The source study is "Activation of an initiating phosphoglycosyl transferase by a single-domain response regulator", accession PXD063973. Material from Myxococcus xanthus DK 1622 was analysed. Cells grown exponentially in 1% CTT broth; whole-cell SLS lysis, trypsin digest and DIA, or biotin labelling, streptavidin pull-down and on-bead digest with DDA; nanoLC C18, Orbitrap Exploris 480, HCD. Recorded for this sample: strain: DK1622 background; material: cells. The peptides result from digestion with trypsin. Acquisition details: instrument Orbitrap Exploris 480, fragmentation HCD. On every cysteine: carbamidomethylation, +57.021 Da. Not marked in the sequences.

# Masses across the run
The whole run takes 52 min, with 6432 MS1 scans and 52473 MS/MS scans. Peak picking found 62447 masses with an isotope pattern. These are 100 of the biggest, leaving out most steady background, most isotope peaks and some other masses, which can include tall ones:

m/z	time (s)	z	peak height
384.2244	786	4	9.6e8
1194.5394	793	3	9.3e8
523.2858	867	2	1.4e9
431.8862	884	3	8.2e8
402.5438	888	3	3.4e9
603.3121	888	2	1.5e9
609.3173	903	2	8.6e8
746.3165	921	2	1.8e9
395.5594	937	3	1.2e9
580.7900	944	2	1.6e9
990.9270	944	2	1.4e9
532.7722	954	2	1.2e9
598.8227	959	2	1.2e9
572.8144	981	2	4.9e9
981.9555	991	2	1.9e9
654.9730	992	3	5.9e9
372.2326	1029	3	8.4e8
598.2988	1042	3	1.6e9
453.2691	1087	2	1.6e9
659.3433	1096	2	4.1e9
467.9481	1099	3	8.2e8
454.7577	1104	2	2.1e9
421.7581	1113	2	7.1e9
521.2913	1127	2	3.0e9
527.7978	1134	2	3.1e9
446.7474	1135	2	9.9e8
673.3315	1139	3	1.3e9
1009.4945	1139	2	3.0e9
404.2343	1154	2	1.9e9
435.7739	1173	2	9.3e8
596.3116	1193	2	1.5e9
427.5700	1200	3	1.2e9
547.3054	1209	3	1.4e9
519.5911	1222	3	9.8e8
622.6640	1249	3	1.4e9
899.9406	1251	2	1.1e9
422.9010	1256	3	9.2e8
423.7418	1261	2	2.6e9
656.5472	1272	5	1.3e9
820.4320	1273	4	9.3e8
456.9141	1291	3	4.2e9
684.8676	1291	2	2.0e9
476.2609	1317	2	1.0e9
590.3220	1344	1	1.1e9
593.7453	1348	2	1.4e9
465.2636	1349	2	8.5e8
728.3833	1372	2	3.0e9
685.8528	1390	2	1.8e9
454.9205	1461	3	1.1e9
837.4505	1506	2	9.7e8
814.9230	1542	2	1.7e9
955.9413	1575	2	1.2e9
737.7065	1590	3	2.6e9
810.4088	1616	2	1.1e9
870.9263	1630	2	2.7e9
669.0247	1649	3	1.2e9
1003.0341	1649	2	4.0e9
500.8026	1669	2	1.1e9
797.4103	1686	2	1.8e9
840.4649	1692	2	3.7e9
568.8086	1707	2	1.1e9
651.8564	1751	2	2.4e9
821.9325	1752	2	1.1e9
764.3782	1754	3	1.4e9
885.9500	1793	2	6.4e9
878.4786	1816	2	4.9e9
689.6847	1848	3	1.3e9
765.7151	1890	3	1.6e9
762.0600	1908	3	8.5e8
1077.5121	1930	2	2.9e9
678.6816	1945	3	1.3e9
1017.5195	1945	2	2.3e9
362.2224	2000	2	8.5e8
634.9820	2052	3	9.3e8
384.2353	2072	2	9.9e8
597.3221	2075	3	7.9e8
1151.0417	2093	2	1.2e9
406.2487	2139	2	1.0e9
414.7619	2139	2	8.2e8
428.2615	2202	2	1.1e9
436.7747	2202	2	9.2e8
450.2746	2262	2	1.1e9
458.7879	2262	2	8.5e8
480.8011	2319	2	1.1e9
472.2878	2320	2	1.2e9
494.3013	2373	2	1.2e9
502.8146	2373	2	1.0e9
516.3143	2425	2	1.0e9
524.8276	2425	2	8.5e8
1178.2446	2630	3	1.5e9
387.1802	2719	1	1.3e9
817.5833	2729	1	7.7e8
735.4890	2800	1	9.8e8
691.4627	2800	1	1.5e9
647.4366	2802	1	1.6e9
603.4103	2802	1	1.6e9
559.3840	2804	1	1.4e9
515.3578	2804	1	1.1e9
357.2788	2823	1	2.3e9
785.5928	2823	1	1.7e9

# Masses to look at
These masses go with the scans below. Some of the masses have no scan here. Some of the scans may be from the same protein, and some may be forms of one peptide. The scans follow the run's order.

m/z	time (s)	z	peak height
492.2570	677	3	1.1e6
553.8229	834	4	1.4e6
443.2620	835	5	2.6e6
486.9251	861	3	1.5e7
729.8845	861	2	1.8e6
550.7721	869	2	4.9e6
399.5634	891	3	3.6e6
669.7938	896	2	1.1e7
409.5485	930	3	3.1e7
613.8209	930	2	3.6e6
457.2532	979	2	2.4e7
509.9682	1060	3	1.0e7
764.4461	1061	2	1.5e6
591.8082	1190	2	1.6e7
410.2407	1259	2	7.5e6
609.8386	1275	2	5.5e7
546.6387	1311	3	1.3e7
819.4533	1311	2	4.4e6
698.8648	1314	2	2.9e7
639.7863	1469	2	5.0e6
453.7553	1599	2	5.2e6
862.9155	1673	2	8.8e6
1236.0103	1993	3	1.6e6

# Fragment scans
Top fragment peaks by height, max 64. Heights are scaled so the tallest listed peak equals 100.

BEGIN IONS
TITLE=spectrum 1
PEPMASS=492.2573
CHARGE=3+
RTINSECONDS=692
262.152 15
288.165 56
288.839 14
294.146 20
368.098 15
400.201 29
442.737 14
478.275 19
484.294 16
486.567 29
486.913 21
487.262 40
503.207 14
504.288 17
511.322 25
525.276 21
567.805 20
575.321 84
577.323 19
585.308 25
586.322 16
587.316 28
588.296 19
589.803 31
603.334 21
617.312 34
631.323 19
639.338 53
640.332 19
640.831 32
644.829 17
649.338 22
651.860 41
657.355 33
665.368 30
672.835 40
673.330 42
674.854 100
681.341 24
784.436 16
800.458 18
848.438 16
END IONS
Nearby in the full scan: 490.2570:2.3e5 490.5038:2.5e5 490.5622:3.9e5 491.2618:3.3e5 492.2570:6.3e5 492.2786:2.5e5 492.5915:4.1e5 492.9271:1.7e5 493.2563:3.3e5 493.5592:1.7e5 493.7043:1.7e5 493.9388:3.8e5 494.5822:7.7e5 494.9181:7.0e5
Ions assigned: y_5++ 288.17, y_2 294.15, b_7++ 400.20, y_4 478.28, y_5-CH4SO 511.32, y_5 575.32, y_11++ 617.31, y_12-CH4SO++ 649.34, y_12++ 681.34
Best match: LQKEQGDTPALM(ox)K (firm, 99%)

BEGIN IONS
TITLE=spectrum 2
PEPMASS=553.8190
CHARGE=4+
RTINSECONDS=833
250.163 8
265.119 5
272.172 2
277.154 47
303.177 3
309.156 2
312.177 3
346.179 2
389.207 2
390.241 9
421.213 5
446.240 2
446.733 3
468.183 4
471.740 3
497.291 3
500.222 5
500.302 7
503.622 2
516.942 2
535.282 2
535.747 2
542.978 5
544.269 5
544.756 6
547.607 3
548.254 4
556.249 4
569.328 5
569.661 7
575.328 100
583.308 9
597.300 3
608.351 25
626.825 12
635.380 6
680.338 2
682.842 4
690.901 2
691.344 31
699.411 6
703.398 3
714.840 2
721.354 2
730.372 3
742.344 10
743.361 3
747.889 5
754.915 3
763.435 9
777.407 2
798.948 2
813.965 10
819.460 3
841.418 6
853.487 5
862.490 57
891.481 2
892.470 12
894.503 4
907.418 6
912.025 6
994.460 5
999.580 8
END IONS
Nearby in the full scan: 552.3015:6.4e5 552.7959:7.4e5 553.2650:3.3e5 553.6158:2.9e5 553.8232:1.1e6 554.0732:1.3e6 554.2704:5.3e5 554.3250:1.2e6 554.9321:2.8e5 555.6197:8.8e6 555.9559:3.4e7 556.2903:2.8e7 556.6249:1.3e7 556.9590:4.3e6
Ions assigned: b_2 277.15, b_3 390.24, y_15+++ 542.98, y_16+++ 575.33, internal-PTQQAA 597.30, y_17+++ 608.35, y_12++ 635.38, y_13-NH3++ 690.90, y_13++ 699.41, y_6 703.40, y_14++ 763.44, y_15++ 813.97, y_16-H2O++ 853.49, y_16++ 862.49, y_17++ 912.03, y_9 999.58
Best match: IYIVPTQQAAKPAKKPETTK (good, 90%)

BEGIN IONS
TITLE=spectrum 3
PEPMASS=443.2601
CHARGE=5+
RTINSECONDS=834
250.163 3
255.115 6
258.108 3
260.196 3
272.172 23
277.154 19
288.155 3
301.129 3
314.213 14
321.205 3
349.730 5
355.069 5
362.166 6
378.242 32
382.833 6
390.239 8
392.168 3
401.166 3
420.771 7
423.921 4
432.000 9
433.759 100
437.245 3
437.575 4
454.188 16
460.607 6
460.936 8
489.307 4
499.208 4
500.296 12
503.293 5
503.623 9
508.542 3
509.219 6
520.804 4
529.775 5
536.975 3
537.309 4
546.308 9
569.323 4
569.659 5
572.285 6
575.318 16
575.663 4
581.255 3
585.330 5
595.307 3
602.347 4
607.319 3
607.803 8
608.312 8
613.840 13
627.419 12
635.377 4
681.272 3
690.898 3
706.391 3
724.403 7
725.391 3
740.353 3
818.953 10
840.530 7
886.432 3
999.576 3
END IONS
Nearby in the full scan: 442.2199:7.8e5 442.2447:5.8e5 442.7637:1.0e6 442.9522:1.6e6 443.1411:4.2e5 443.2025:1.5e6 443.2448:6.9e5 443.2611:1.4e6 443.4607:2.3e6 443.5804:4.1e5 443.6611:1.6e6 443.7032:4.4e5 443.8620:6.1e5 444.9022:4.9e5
The same neutral mass as scan 2, in a different charge state and at about the same time. The peaks in common include that scan's b_2, b_3, y_9 and y_12++.
Ions assigned: b_2 277.15, y_5++ 288.16, b_3 390.24, y_12+++ 423.92, b_4 489.31, y_9++ 500.30, y_12++ 635.38, y_13-NH3++ 690.90, y_9 999.58
Best match: IYIVPTQQAAKPAKKPETTK (good, 90%)

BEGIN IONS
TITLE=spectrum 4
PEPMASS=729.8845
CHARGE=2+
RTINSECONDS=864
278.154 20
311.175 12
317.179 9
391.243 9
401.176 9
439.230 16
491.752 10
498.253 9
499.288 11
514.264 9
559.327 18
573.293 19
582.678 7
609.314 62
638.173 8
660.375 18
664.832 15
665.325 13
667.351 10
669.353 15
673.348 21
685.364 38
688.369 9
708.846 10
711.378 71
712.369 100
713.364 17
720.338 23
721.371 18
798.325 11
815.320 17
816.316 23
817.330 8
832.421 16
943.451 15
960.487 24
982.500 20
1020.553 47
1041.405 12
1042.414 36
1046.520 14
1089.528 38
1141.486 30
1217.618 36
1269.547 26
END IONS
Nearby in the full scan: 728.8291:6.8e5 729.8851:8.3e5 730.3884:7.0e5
Relative to scan 1, the neutral mass is about 16.00 Da lighter. Moved by the same mass, divided by the ion's charge: that scan's y_2 to 278.15, y_5 to 559.33, y_11++ to 609.31, y_12++ to 673.35.
Ions assigned: y_2 278.15, y_3 391.24, b_4 499.29, internal-QKEQ 514.26, y_5 559.33, y_11++ 609.31, y_6 660.38, y_12-NH3++ 664.83, y_12++ 673.35, parent-NH3++ 721.37, y_8 832.42, y_9-NH3 943.45, y_9 960.49, y_10 1089.53, y_11 1217.62
Best match: LQKEQGDTPALMK (firm, 99%)

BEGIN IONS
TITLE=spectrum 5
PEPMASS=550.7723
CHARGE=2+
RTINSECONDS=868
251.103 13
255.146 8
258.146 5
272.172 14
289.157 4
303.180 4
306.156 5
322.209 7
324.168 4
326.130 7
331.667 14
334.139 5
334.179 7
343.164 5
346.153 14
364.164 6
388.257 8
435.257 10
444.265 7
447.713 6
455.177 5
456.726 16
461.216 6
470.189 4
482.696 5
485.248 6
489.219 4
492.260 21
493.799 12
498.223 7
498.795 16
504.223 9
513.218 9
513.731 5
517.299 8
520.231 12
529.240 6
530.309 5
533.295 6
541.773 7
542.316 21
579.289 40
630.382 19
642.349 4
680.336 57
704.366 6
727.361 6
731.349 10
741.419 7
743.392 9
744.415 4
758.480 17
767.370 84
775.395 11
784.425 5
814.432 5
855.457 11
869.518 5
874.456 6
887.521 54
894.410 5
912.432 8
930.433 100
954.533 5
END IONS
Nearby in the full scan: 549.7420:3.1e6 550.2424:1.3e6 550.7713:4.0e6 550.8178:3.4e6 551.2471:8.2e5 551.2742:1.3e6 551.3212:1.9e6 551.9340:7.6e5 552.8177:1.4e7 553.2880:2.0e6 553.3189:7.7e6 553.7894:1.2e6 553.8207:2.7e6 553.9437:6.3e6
Ions assigned: internal-YS 251.10, y_2-NH3 255.15, y_2 272.17, y_6-H2O++ 331.67, b_3 334.18, y_4 492.26, parent-H2O++ 541.77, y_5 579.29, y_6 680.34, y_7 767.37, y_8 930.43
Best match: AVYSTSGYPR (firm, 99%)

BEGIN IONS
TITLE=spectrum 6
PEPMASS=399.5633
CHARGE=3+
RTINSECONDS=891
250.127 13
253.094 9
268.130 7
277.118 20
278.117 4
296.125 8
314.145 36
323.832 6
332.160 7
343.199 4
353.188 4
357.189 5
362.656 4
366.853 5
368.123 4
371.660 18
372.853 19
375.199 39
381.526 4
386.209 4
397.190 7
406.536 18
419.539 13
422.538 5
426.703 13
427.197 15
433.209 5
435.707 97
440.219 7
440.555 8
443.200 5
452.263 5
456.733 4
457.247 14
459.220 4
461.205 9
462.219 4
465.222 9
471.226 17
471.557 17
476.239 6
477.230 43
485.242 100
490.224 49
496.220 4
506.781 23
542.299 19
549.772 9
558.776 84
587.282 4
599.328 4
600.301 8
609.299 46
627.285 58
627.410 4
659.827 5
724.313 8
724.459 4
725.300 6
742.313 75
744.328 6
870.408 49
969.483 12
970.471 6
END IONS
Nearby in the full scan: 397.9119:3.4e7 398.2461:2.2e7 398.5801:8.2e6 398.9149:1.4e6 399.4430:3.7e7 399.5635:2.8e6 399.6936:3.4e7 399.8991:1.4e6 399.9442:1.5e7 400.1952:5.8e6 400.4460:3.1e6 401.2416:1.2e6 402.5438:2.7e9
Ions assigned: y_6++ 386.21, y_8++ 457.25, y_9++ 506.78, y_10++ 542.30
Best match: LAVAAPVREDR (good, 90%)
Likely also present: FETTFVKDHDEAR (4+), giving b_2 277.12, y_3 375.20, y_4 490.22, y_5 627.29, y_6 742.31, y_7 870.41

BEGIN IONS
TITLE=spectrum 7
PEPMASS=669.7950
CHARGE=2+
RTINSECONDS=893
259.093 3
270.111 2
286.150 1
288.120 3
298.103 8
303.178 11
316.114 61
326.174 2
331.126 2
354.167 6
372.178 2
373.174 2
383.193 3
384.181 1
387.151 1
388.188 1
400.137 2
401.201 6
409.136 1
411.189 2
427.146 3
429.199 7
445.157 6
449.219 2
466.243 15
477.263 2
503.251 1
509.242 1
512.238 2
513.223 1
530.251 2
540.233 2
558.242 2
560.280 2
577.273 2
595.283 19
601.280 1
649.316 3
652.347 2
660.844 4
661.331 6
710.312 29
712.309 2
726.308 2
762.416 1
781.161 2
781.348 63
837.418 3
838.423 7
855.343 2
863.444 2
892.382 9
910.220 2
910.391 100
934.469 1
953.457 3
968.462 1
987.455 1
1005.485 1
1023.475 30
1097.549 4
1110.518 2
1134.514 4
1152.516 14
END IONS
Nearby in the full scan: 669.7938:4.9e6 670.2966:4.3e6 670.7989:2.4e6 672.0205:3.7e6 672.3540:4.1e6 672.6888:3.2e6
Ions assigned: internal-EE 259.09, y_3-NH3 286.15, a_3 288.12, b_3-H2O 298.10, y_3 303.18, b_3 316.11, internal-EEI-H2O 354.17, internal-EEI 372.18, a_4 401.20, b_4-H2O 411.19, b_4 429.20, internal-EADE 445.16, y_4-NH3 449.22, y_4 466.24, y_9++ 512.24, b_5-H2O 540.23, b_5 558.24, y_5-H2O 577.27, y_5 595.28, y_6 710.31, y_7 781.35, b_8-H2O 855.34, y_8-H2O 892.38, y_8 910.39, y_9 1023.48, y_10-H2O 1134.51, y_10 1152.52
Best match: GEEIEADEYGAR (firm, 99%)

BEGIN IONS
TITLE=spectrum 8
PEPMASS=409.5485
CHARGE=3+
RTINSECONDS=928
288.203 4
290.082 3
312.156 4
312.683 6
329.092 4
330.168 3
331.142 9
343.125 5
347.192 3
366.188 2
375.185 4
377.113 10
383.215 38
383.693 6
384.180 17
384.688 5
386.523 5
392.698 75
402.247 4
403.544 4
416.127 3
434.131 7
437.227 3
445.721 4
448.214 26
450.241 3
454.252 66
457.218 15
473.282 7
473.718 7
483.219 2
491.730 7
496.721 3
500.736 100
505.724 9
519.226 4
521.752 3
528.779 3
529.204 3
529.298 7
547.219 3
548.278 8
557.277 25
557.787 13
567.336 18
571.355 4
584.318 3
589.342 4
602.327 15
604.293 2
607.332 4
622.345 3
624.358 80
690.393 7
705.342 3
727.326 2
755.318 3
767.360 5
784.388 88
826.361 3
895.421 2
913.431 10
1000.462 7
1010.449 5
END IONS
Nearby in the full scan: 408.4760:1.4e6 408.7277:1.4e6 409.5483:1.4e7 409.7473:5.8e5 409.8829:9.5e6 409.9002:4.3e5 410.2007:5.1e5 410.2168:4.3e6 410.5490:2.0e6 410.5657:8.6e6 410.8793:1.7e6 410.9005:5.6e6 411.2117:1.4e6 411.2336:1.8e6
Ions assigned: internal-EC 290.08, internal-LSE-H2O 312.16, y_6++ 312.68, internal-LSE 330.17, internal-CGL 331.14, y_3-NH3 366.19, internal-SEC 377.11, y_3 383.22, y_7++ 392.70, parent-H2O+++ 403.54, internal-SECG 434.13, y_4-NH3 437.23, y_8-H2O++ 448.21, y_4 454.25, y_8++ 457.22, y_9-H2O++ 491.73, y_9++ 500.74, y_10-H2O++ 548.28, y_10++ 557.28, y_5 567.34, y_6-NH3 607.33, y_6 624.36, y_7-NH3 767.36, y_7 784.39, y_8-H2O 895.42, y_8 913.43, y_9 1000.46
Best match: LLSECGLAHAR (firm, 99%)

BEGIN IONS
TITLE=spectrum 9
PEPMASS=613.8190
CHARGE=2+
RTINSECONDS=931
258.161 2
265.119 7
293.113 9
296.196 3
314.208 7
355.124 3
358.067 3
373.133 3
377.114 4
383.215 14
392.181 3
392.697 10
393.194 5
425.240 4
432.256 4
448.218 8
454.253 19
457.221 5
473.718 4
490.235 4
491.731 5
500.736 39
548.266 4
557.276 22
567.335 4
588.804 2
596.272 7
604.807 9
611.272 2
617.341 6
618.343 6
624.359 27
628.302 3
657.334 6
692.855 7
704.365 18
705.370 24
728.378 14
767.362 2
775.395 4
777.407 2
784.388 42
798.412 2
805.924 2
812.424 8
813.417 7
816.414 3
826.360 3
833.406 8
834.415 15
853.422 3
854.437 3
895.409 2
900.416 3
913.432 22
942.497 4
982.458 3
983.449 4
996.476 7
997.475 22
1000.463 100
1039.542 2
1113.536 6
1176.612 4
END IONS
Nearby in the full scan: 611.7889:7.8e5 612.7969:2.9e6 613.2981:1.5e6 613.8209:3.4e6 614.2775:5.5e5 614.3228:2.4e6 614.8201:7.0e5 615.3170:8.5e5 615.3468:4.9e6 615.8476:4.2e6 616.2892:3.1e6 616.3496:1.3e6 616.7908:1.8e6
Same neutral mass as scan 8, at another charge and at about the same time. Recurring here: scan 8's y_6, y_7, y_7++, y_8, y_8++, y_9, y_9++ and y_10++.
Ions assigned: b_3-H2O 296.20, b_3 314.21, internal-SEC 377.11, y_3 383.22, y_7++ 392.70, b_4-H2O 425.24, y_8-H2O++ 448.22, y_4 454.25, y_8++ 457.22, y_9-H2O++ 491.73, y_9++ 500.74, y_10++ 557.28, y_5 567.34, y_6 624.36, y_7-NH3 767.36, y_7 784.39, y_8 913.43, y_9-H2O 982.46, y_9 1000.46
Best match: LLSECGLAHAR (firm, 99%)

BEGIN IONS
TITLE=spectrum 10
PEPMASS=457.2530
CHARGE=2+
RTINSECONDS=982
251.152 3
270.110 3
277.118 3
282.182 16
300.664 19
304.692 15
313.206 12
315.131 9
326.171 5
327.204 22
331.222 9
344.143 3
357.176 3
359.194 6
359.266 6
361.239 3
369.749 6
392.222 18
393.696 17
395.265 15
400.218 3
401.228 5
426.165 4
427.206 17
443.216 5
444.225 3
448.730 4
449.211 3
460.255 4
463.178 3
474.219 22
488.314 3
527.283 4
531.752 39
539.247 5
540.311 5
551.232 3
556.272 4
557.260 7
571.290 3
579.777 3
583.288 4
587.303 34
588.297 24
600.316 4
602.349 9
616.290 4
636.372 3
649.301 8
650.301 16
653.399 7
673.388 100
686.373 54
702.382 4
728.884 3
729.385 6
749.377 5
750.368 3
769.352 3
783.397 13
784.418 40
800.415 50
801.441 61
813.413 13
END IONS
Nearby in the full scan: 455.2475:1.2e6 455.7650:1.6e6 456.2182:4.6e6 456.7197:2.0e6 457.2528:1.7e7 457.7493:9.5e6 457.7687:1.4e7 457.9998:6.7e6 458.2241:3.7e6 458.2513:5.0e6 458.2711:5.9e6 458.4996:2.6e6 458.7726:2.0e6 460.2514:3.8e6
Ions assigned: b_3 327.20, internal-IDD 344.14, y_3 359.19, internal-VIDD 443.22, y_4 474.22, y_5 587.30, y_6 686.37, b_7-H2O 749.38, b_7-NH3 750.37, y_7-NH3 783.40, y_7 800.42
Best match: INVIDDPK (firm, 99%)

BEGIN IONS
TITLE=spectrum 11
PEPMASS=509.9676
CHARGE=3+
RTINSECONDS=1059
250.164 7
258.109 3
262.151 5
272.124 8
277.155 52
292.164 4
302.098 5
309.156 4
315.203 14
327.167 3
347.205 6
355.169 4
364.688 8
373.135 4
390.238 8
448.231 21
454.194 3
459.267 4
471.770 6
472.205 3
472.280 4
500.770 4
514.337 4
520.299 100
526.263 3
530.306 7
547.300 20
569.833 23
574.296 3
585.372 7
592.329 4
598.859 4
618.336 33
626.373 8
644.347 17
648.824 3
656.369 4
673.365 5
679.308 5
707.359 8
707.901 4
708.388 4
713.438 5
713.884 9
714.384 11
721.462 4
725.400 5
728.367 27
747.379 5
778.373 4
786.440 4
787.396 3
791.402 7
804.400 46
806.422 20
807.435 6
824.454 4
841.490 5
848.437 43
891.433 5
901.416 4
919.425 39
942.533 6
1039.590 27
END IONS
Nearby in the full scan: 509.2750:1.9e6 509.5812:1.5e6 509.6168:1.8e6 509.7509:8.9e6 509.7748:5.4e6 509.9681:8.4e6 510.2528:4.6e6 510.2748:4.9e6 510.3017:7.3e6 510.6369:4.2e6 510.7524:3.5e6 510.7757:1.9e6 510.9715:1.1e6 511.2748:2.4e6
Compared with scan 2, the neutral mass is about 684.37 Da lighter. The peaks in common include scan 2's b_2 and b_3. Moved by the same mass, divided by the ion's charge: scan 2's y_15++ to 471.77 (y_9++ here), y_16++ to 520.30 (y_10++ here), y_17++ to 569.83 (y_11++ here).
Ions assigned: b_2 277.16, internal-PTQ-H2O 309.16, y_3 315.20, internal-PTQ 327.17, b_3 390.24, y_9++ 471.77, y_5 514.34, y_10++ 520.30, internal-PTQQA 526.26, y_11++ 569.83, y_6 585.37, y_12++ 626.37, y_13++ 707.90, y_8 841.49, y_9 942.53, y_10 1039.59
Best match: IYIVPTQQAAKPAK (firm, 99%)
Likely also present: VDGEAVWSR (2+), giving y_2 262.15, b_3 272.12, y_3 448.23, b_5 472.21, y_4 547.30, y_5 618.34, y_6 747.38, y_7 804.40, y_8 919.43

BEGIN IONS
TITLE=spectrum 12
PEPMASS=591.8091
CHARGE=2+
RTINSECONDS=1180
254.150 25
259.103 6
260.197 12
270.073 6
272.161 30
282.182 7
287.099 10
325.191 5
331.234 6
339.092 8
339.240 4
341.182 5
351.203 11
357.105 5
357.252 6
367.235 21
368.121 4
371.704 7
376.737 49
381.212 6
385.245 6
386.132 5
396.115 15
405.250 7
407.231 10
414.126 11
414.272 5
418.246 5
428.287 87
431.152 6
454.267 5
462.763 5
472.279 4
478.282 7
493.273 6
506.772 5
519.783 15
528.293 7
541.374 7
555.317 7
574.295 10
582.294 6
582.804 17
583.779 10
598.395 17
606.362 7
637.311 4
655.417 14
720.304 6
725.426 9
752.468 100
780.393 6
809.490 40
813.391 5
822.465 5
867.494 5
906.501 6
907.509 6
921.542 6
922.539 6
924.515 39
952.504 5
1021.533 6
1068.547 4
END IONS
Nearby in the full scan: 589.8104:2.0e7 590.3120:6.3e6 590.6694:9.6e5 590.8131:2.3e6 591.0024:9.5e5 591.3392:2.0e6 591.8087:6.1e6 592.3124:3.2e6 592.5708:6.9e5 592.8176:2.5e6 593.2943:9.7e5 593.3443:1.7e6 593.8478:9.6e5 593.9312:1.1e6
Ions assigned: b_3 259.10, y_2 260.20, internal-LPA 282.18, internal-NN(deam)G 287.10, y_3 331.23, b_4-NH3 357.11, y_8++ 376.74, y_9++ 405.25, b_5-NH3 414.13, y_4 428.29, b_5 431.15, y_10++ 462.76, y_11++ 519.78, y_5 541.37, parent-H2O++ 582.80, y_6 598.40, y_7 655.42, y_8 752.47, y_9 809.49, y_10 924.52, y_11-NH3 1021.53
Best match: GSNN(deam)GPGGLPAIK (firm, 99%)

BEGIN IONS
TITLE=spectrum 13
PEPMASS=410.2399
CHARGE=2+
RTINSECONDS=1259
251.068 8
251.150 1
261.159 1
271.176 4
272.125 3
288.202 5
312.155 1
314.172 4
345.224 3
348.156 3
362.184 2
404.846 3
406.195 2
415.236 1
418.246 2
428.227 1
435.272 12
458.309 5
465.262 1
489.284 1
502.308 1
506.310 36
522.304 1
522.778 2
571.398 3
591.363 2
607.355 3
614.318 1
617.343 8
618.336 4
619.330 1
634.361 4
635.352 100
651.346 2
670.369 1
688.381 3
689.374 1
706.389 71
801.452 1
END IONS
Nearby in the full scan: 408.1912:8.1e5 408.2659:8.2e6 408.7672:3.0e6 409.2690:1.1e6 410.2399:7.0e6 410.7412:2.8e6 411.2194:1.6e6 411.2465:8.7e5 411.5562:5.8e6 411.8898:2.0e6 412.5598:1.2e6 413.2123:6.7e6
Ions assigned: internal-FL 261.16, y_2-NH3 271.18, internal-AEA 272.13, y_2 288.20, b_3 314.17, internal-EAF 348.16, y_3-NH3 418.25, y_3 435.27, y_4-NH3 489.28, y_4 506.31, y_5-H2O 617.34, y_5 635.35, y_6-H2O 688.38, y_6 706.39
Best match: LAEAFLR (fair, 65%) or LAEAFIR (speculative, 30%)

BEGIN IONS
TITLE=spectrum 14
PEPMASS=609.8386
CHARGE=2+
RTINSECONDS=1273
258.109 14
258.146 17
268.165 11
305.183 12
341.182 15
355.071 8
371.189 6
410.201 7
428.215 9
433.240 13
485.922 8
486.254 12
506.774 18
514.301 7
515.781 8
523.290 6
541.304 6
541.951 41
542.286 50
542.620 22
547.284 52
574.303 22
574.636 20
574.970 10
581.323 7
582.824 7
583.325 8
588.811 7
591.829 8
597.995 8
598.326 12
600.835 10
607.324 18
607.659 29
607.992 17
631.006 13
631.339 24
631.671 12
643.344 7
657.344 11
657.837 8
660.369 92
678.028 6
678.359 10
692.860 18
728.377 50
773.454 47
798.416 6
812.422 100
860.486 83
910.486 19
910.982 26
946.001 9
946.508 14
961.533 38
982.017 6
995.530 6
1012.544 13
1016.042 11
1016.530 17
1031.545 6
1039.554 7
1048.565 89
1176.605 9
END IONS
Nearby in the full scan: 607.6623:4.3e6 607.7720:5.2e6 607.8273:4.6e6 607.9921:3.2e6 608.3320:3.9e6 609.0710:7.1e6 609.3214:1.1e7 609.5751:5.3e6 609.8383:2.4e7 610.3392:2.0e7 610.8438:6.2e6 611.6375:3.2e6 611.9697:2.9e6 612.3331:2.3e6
Ions assigned: b_3 258.15, y_3 305.18, b_4-H2O 341.18, b_5-H2O 428.22, y_4 433.24, y_10-H2O++ 515.78, b_6-H2O 541.30, y_5 547.28, y_11++ 581.32, parent-H2O++ 600.84, y_6-NH3 643.34, y_6 660.37, y_7 773.45, y_8 860.49, y_9 961.53, y_10-NH3 1031.55, y_10 1048.57
Best match: GISTSILNQASK (firm, 99%)

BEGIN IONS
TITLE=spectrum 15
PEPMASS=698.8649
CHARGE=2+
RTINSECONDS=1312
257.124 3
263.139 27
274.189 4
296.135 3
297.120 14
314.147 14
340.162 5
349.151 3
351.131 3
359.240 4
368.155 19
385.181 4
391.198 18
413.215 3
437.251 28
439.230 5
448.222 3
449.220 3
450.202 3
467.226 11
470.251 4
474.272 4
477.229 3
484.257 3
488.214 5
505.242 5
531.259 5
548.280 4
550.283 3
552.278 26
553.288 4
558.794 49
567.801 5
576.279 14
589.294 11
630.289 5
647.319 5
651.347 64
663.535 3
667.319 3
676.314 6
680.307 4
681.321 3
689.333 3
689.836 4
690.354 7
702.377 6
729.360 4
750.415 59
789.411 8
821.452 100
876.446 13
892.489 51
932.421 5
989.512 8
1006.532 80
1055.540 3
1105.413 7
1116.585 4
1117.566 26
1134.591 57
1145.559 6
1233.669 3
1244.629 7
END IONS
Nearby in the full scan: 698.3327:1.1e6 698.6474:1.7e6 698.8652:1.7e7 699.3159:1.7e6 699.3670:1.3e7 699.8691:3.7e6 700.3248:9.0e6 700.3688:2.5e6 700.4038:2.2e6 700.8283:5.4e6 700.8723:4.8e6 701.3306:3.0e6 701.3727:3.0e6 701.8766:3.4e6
Ions assigned: internal-NAA 257.12, b_2 263.14, y_2 274.19, internal-QNA 314.15, internal-QNAA 385.18, b_3 391.20, internal-VQNA 413.22, y_3 437.25, b_4-NH3 488.21, b_4 505.24, a_5 548.28, y_4 552.28, y_10-H2O++ 558.79, y_10++ 567.80, b_5 576.28, b_6-NH3 630.29, b_6 647.32, y_5 651.35, parent-NH3++ 690.35, b_7-NH3 729.36, y_6 750.42, y_7 821.45, y_8 892.49, y_9-NH3 989.51, y_9 1006.53, y_10-H2O 1116.59, y_10-NH3 1117.57, y_10 1134.59, y_11 1233.67
Best match: YVQNAAVVDYVR (firm, 99%)

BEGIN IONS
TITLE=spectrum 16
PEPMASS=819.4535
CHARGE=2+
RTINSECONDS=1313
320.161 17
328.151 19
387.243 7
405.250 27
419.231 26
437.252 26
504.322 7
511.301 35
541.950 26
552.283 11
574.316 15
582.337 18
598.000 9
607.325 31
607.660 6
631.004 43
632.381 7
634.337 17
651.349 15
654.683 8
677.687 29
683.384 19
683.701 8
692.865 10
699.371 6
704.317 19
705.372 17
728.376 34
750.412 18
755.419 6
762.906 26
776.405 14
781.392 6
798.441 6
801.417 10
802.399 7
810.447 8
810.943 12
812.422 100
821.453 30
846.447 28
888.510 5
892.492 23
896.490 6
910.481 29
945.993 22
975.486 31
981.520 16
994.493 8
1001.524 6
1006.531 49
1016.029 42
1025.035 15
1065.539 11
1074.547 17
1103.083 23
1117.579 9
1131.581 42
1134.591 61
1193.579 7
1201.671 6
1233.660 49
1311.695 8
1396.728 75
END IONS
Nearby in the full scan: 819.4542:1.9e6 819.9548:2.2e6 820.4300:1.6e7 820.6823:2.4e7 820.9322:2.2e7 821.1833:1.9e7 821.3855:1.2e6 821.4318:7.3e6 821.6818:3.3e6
Relative to scan 15, the neutral mass is about 241.18 Da heavier. Recurring here: scan 15's y_4, y_5, y_6, y_7, y_8, y_9, y_10 and y_11. Moved by the same mass: scan 15's b_2 to 504.32 (b_4 here), b_3 to 632.38 (b_5 here), b_6 to 888.51 (b_8 here).
Ions assigned: b_3-H2O 387.24, b_3 405.25, y_3 437.25, b_4 504.32, y_4 552.28, b_5 632.38, y_5 651.35, y_6 750.41, y_13++ 762.91, parent-H2O++ 810.45, parent-NH3++ 810.94, y_7 821.45, b_8 888.51, y_8 892.49, y_9 1006.53, y_10-NH3 1117.58, y_10 1134.59, b_11 1201.67, y_11 1233.66, y_12 1396.73
Best match: IKYVQNAAVVDYVR (firm, 99%)
Likely also present: RGQGPETTIVHHAAPAPVAASVGVEYTAPAAPR (4+), giving y_5 511.30, y_6 582.34, y_7 683.38, y_8 846.45, y_9 975.49, y_11 1131.58

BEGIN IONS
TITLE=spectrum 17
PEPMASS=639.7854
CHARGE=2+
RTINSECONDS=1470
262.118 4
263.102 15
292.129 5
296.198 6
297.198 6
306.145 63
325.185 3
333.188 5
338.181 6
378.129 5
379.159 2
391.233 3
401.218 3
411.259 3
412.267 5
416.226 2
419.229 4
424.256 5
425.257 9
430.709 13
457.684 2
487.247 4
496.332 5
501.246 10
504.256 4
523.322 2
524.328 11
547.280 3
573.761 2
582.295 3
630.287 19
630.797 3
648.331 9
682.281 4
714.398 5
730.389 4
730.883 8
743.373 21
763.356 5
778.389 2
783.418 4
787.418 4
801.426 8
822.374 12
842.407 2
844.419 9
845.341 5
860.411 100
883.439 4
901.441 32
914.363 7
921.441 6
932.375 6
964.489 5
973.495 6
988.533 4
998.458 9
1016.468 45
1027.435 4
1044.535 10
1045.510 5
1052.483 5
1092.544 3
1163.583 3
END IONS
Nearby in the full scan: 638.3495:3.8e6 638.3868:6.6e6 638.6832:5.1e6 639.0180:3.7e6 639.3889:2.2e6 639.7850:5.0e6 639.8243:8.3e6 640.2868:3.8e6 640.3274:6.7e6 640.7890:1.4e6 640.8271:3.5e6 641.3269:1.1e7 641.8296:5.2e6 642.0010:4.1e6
Ions assigned: b_2 263.10, y_2 338.18, b_3 378.13, y_3 501.25, y_9-NH3++ 573.76, y_4 630.29, y_5 743.37, y_6 844.42, y_7 901.44, y_8-H2O 998.46, y_8 1016.47
Best match: DFDGTLEYYR (firm, 99%)

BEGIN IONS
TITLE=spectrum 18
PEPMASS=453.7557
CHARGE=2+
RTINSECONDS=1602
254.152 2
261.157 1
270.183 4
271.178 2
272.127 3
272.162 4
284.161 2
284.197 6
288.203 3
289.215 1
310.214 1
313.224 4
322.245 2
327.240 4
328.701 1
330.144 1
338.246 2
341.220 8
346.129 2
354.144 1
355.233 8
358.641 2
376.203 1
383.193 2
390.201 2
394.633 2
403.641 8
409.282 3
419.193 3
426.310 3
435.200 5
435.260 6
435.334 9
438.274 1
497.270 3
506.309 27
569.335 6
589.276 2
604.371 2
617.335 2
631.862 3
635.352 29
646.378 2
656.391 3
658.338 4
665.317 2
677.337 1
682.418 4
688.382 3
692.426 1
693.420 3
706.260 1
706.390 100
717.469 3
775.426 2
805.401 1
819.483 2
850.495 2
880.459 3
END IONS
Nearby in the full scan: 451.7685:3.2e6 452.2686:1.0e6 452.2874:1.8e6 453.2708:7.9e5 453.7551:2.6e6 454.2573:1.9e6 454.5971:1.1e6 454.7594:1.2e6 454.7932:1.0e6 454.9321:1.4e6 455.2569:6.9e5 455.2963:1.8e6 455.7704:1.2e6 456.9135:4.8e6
Ions assigned: b_3-H2O 254.15, y_2-NH3 271.18, internal-AEA 272.13, b_3 272.16, y_2 288.20, b_4-H2O 383.19, internal-AEAF 419.19, y_4 506.31, y_5 635.35, y_6-H2O 688.38, y_6 706.39
Best match: SLAEAFLR (firm, 99%)

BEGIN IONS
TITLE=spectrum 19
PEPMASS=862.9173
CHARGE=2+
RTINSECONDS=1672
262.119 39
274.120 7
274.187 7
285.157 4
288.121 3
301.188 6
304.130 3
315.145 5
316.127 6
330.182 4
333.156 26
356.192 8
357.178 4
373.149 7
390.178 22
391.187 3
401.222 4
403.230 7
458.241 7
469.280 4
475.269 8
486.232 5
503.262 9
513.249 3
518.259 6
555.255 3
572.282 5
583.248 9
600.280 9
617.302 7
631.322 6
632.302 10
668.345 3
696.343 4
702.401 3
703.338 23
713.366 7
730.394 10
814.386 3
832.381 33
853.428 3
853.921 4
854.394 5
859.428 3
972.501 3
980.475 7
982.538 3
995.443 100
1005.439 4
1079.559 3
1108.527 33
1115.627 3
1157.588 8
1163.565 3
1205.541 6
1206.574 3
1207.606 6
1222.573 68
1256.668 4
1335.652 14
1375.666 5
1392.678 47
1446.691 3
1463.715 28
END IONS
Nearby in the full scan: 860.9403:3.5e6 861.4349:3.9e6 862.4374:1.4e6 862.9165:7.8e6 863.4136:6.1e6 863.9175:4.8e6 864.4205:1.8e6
Ions assigned: b_2 262.12, y_2 274.19, internal-GLN 285.16, b_3-H2O 315.15, b_3-NH3 316.13, b_3 333.16, internal-AGLN 356.19, b_4-NH3 373.15, b_4 390.18, y_3 403.23, a_5 475.27, b_5-NH3 486.23, b_5 503.26, y_4 518.26, b_6-NH3 600.28, b_6 617.30, y_5 632.30, y_6 703.34, b_7-NH3 713.37, b_7 730.39, y_7 832.38, y_8 995.44, y_9 1108.53, y_10-NH3 1205.54, y_10 1222.57, y_11 1335.65, y_12 1392.68, y_13-NH3 1446.69, y_13 1463.72
Best match: NFAGLNIYEANDEVR (firm, 99%)

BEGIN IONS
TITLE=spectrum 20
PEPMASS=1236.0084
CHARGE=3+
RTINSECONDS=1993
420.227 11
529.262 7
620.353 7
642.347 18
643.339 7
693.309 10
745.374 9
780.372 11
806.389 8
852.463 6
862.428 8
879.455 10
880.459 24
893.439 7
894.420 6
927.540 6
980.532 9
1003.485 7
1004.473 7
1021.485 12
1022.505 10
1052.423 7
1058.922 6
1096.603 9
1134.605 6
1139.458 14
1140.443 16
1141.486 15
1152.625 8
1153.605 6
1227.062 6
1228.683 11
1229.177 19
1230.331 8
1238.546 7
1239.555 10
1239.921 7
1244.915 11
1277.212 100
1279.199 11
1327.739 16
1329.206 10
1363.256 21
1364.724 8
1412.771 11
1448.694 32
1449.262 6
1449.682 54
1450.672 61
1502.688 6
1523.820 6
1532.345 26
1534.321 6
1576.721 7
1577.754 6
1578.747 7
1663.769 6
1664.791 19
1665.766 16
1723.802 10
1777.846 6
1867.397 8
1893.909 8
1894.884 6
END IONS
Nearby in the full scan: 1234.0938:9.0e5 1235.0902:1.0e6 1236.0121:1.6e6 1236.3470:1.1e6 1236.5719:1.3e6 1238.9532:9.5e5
Ions assigned: b_6 642.35, y_8 927.54, b_10 980.53, b_12-H2O 1134.61, b_12 1152.63, y_25++ 1228.68, y_25++ iso1 1229.18, y_26++ 1277.21, y_27++ 1327.74, y_28++ 1363.26, y_29++ 1412.77, y_32-NH3++ 1523.82, y_32++ 1532.35
Best match: LLADTQPAAVATPPPAPVAAPVLQVSSAGSPVKDLEAR isolated at M+1 (tentative, 60%)

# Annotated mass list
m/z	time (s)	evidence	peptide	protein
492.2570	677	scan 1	LQKEQGDTPALM(ox)K	Peptidase, M48 (Ste24 endopeptidase) family (Q1CZV3)
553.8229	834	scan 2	IYIVPTQQAAKPAKKPETTK	Uncharacterized protein (Q1D8Y2)
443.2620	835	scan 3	IYIVPTQQAAKPAKKPETTK	Uncharacterized protein (Q1D8Y2)
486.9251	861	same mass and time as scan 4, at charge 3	LQKEQGDTPALMK	Peptidase, M48 (Ste24 endopeptidase) family (Q1CZV3)
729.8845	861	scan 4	LQKEQGDTPALMK	Peptidase, M48 (Ste24 endopeptidase) family (Q1CZV3)
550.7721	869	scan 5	AVYSTSGYPR	Uncharacterized protein (Q1D8Y2)
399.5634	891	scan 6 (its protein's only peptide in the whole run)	LAVAAPVREDR	Oxidoreductase, short chain dehydrogenase/reductase family (Q1D6R5) (rests on one peptide)
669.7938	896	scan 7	GEEIEADEYGAR	Peptidase, M48 (Ste24 endopeptidase) family (Q1CZV3)
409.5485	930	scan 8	LLSECGLAHAR	Ferric uptake regulation protein (Q1D635)
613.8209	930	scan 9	LLSECGLAHAR	Ferric uptake regulation protein (Q1D635)
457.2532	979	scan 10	INVIDDPK	Peptidase, M48 (Ste24 endopeptidase) family (Q1CZV3)
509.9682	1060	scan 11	IYIVPTQQAAKPAK	Uncharacterized protein (Q1D8Y2)
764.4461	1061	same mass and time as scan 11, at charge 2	IYIVPTQQAAKPAK	Uncharacterized protein (Q1D8Y2)
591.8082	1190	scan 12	GSNN(deam)GPGGLPAIK	Peptidase, M48 (Ste24 endopeptidase) family (Q1CZV3)
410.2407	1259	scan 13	LAEAFLR (I or L uncertain)	Aminoglycoside phosphotransferase domain-containing protein (Q1D1T6)
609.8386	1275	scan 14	GISTSILNQASK	Peptidase, M48 (Ste24 endopeptidase) family (Q1CZV3)
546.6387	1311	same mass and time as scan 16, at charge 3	IKYVQNAAVVDYVR	Peptidase, M48 (Ste24 endopeptidase) family (Q1CZV3)
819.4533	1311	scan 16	IKYVQNAAVVDYVR	Peptidase, M48 (Ste24 endopeptidase) family (Q1CZV3)
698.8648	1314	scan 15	YVQNAAVVDYVR	Peptidase, M48 (Ste24 endopeptidase) family (Q1CZV3)
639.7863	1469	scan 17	DFDGTLEYYR	Uncharacterized protein (Q1D8Y2)
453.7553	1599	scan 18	SLAEAFLR	Aminoglycoside phosphotransferase domain-containing protein (Q1D1T6)
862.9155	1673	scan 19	NFAGLNIYEANDEVR	Uncharacterized protein (Q1D8Y2)
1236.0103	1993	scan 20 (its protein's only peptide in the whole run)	LLADTQPAAVATPPPAPVAAPVLQVSSAGSPVKDLEAR isolated at M+1 (uncertain)	Oxidoreductase, short chain dehydrogenase/reductase family (Q1D6R5), if the peptide is right (rests on one peptide)

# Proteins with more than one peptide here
- Scans 1, 4, 7, 10, 12, 14, 15 and 16: 7 peptides of Peptidase, M48 (Ste24 endopeptidase) family (MXAN_5933, Q1CZV3). These scans cover residues 59-84, 93-100, 188-199, 218-230 and 256-268 of its 274 residues.
- Scans 2, 3, 5, 11, 17 and 19: 5 peptides of Uncharacterized protein (MXAN_2674, Q1D8Y2). These scans cover residues 57-76 and 97-131 of its 135 residues.
- Scans 13 and 18: 2 peptides of Aminoglycoside phosphotransferase domain-containing protein (MXAN_5235, Q1D1T6). These scans cover residues 204-211 of its 279 residues.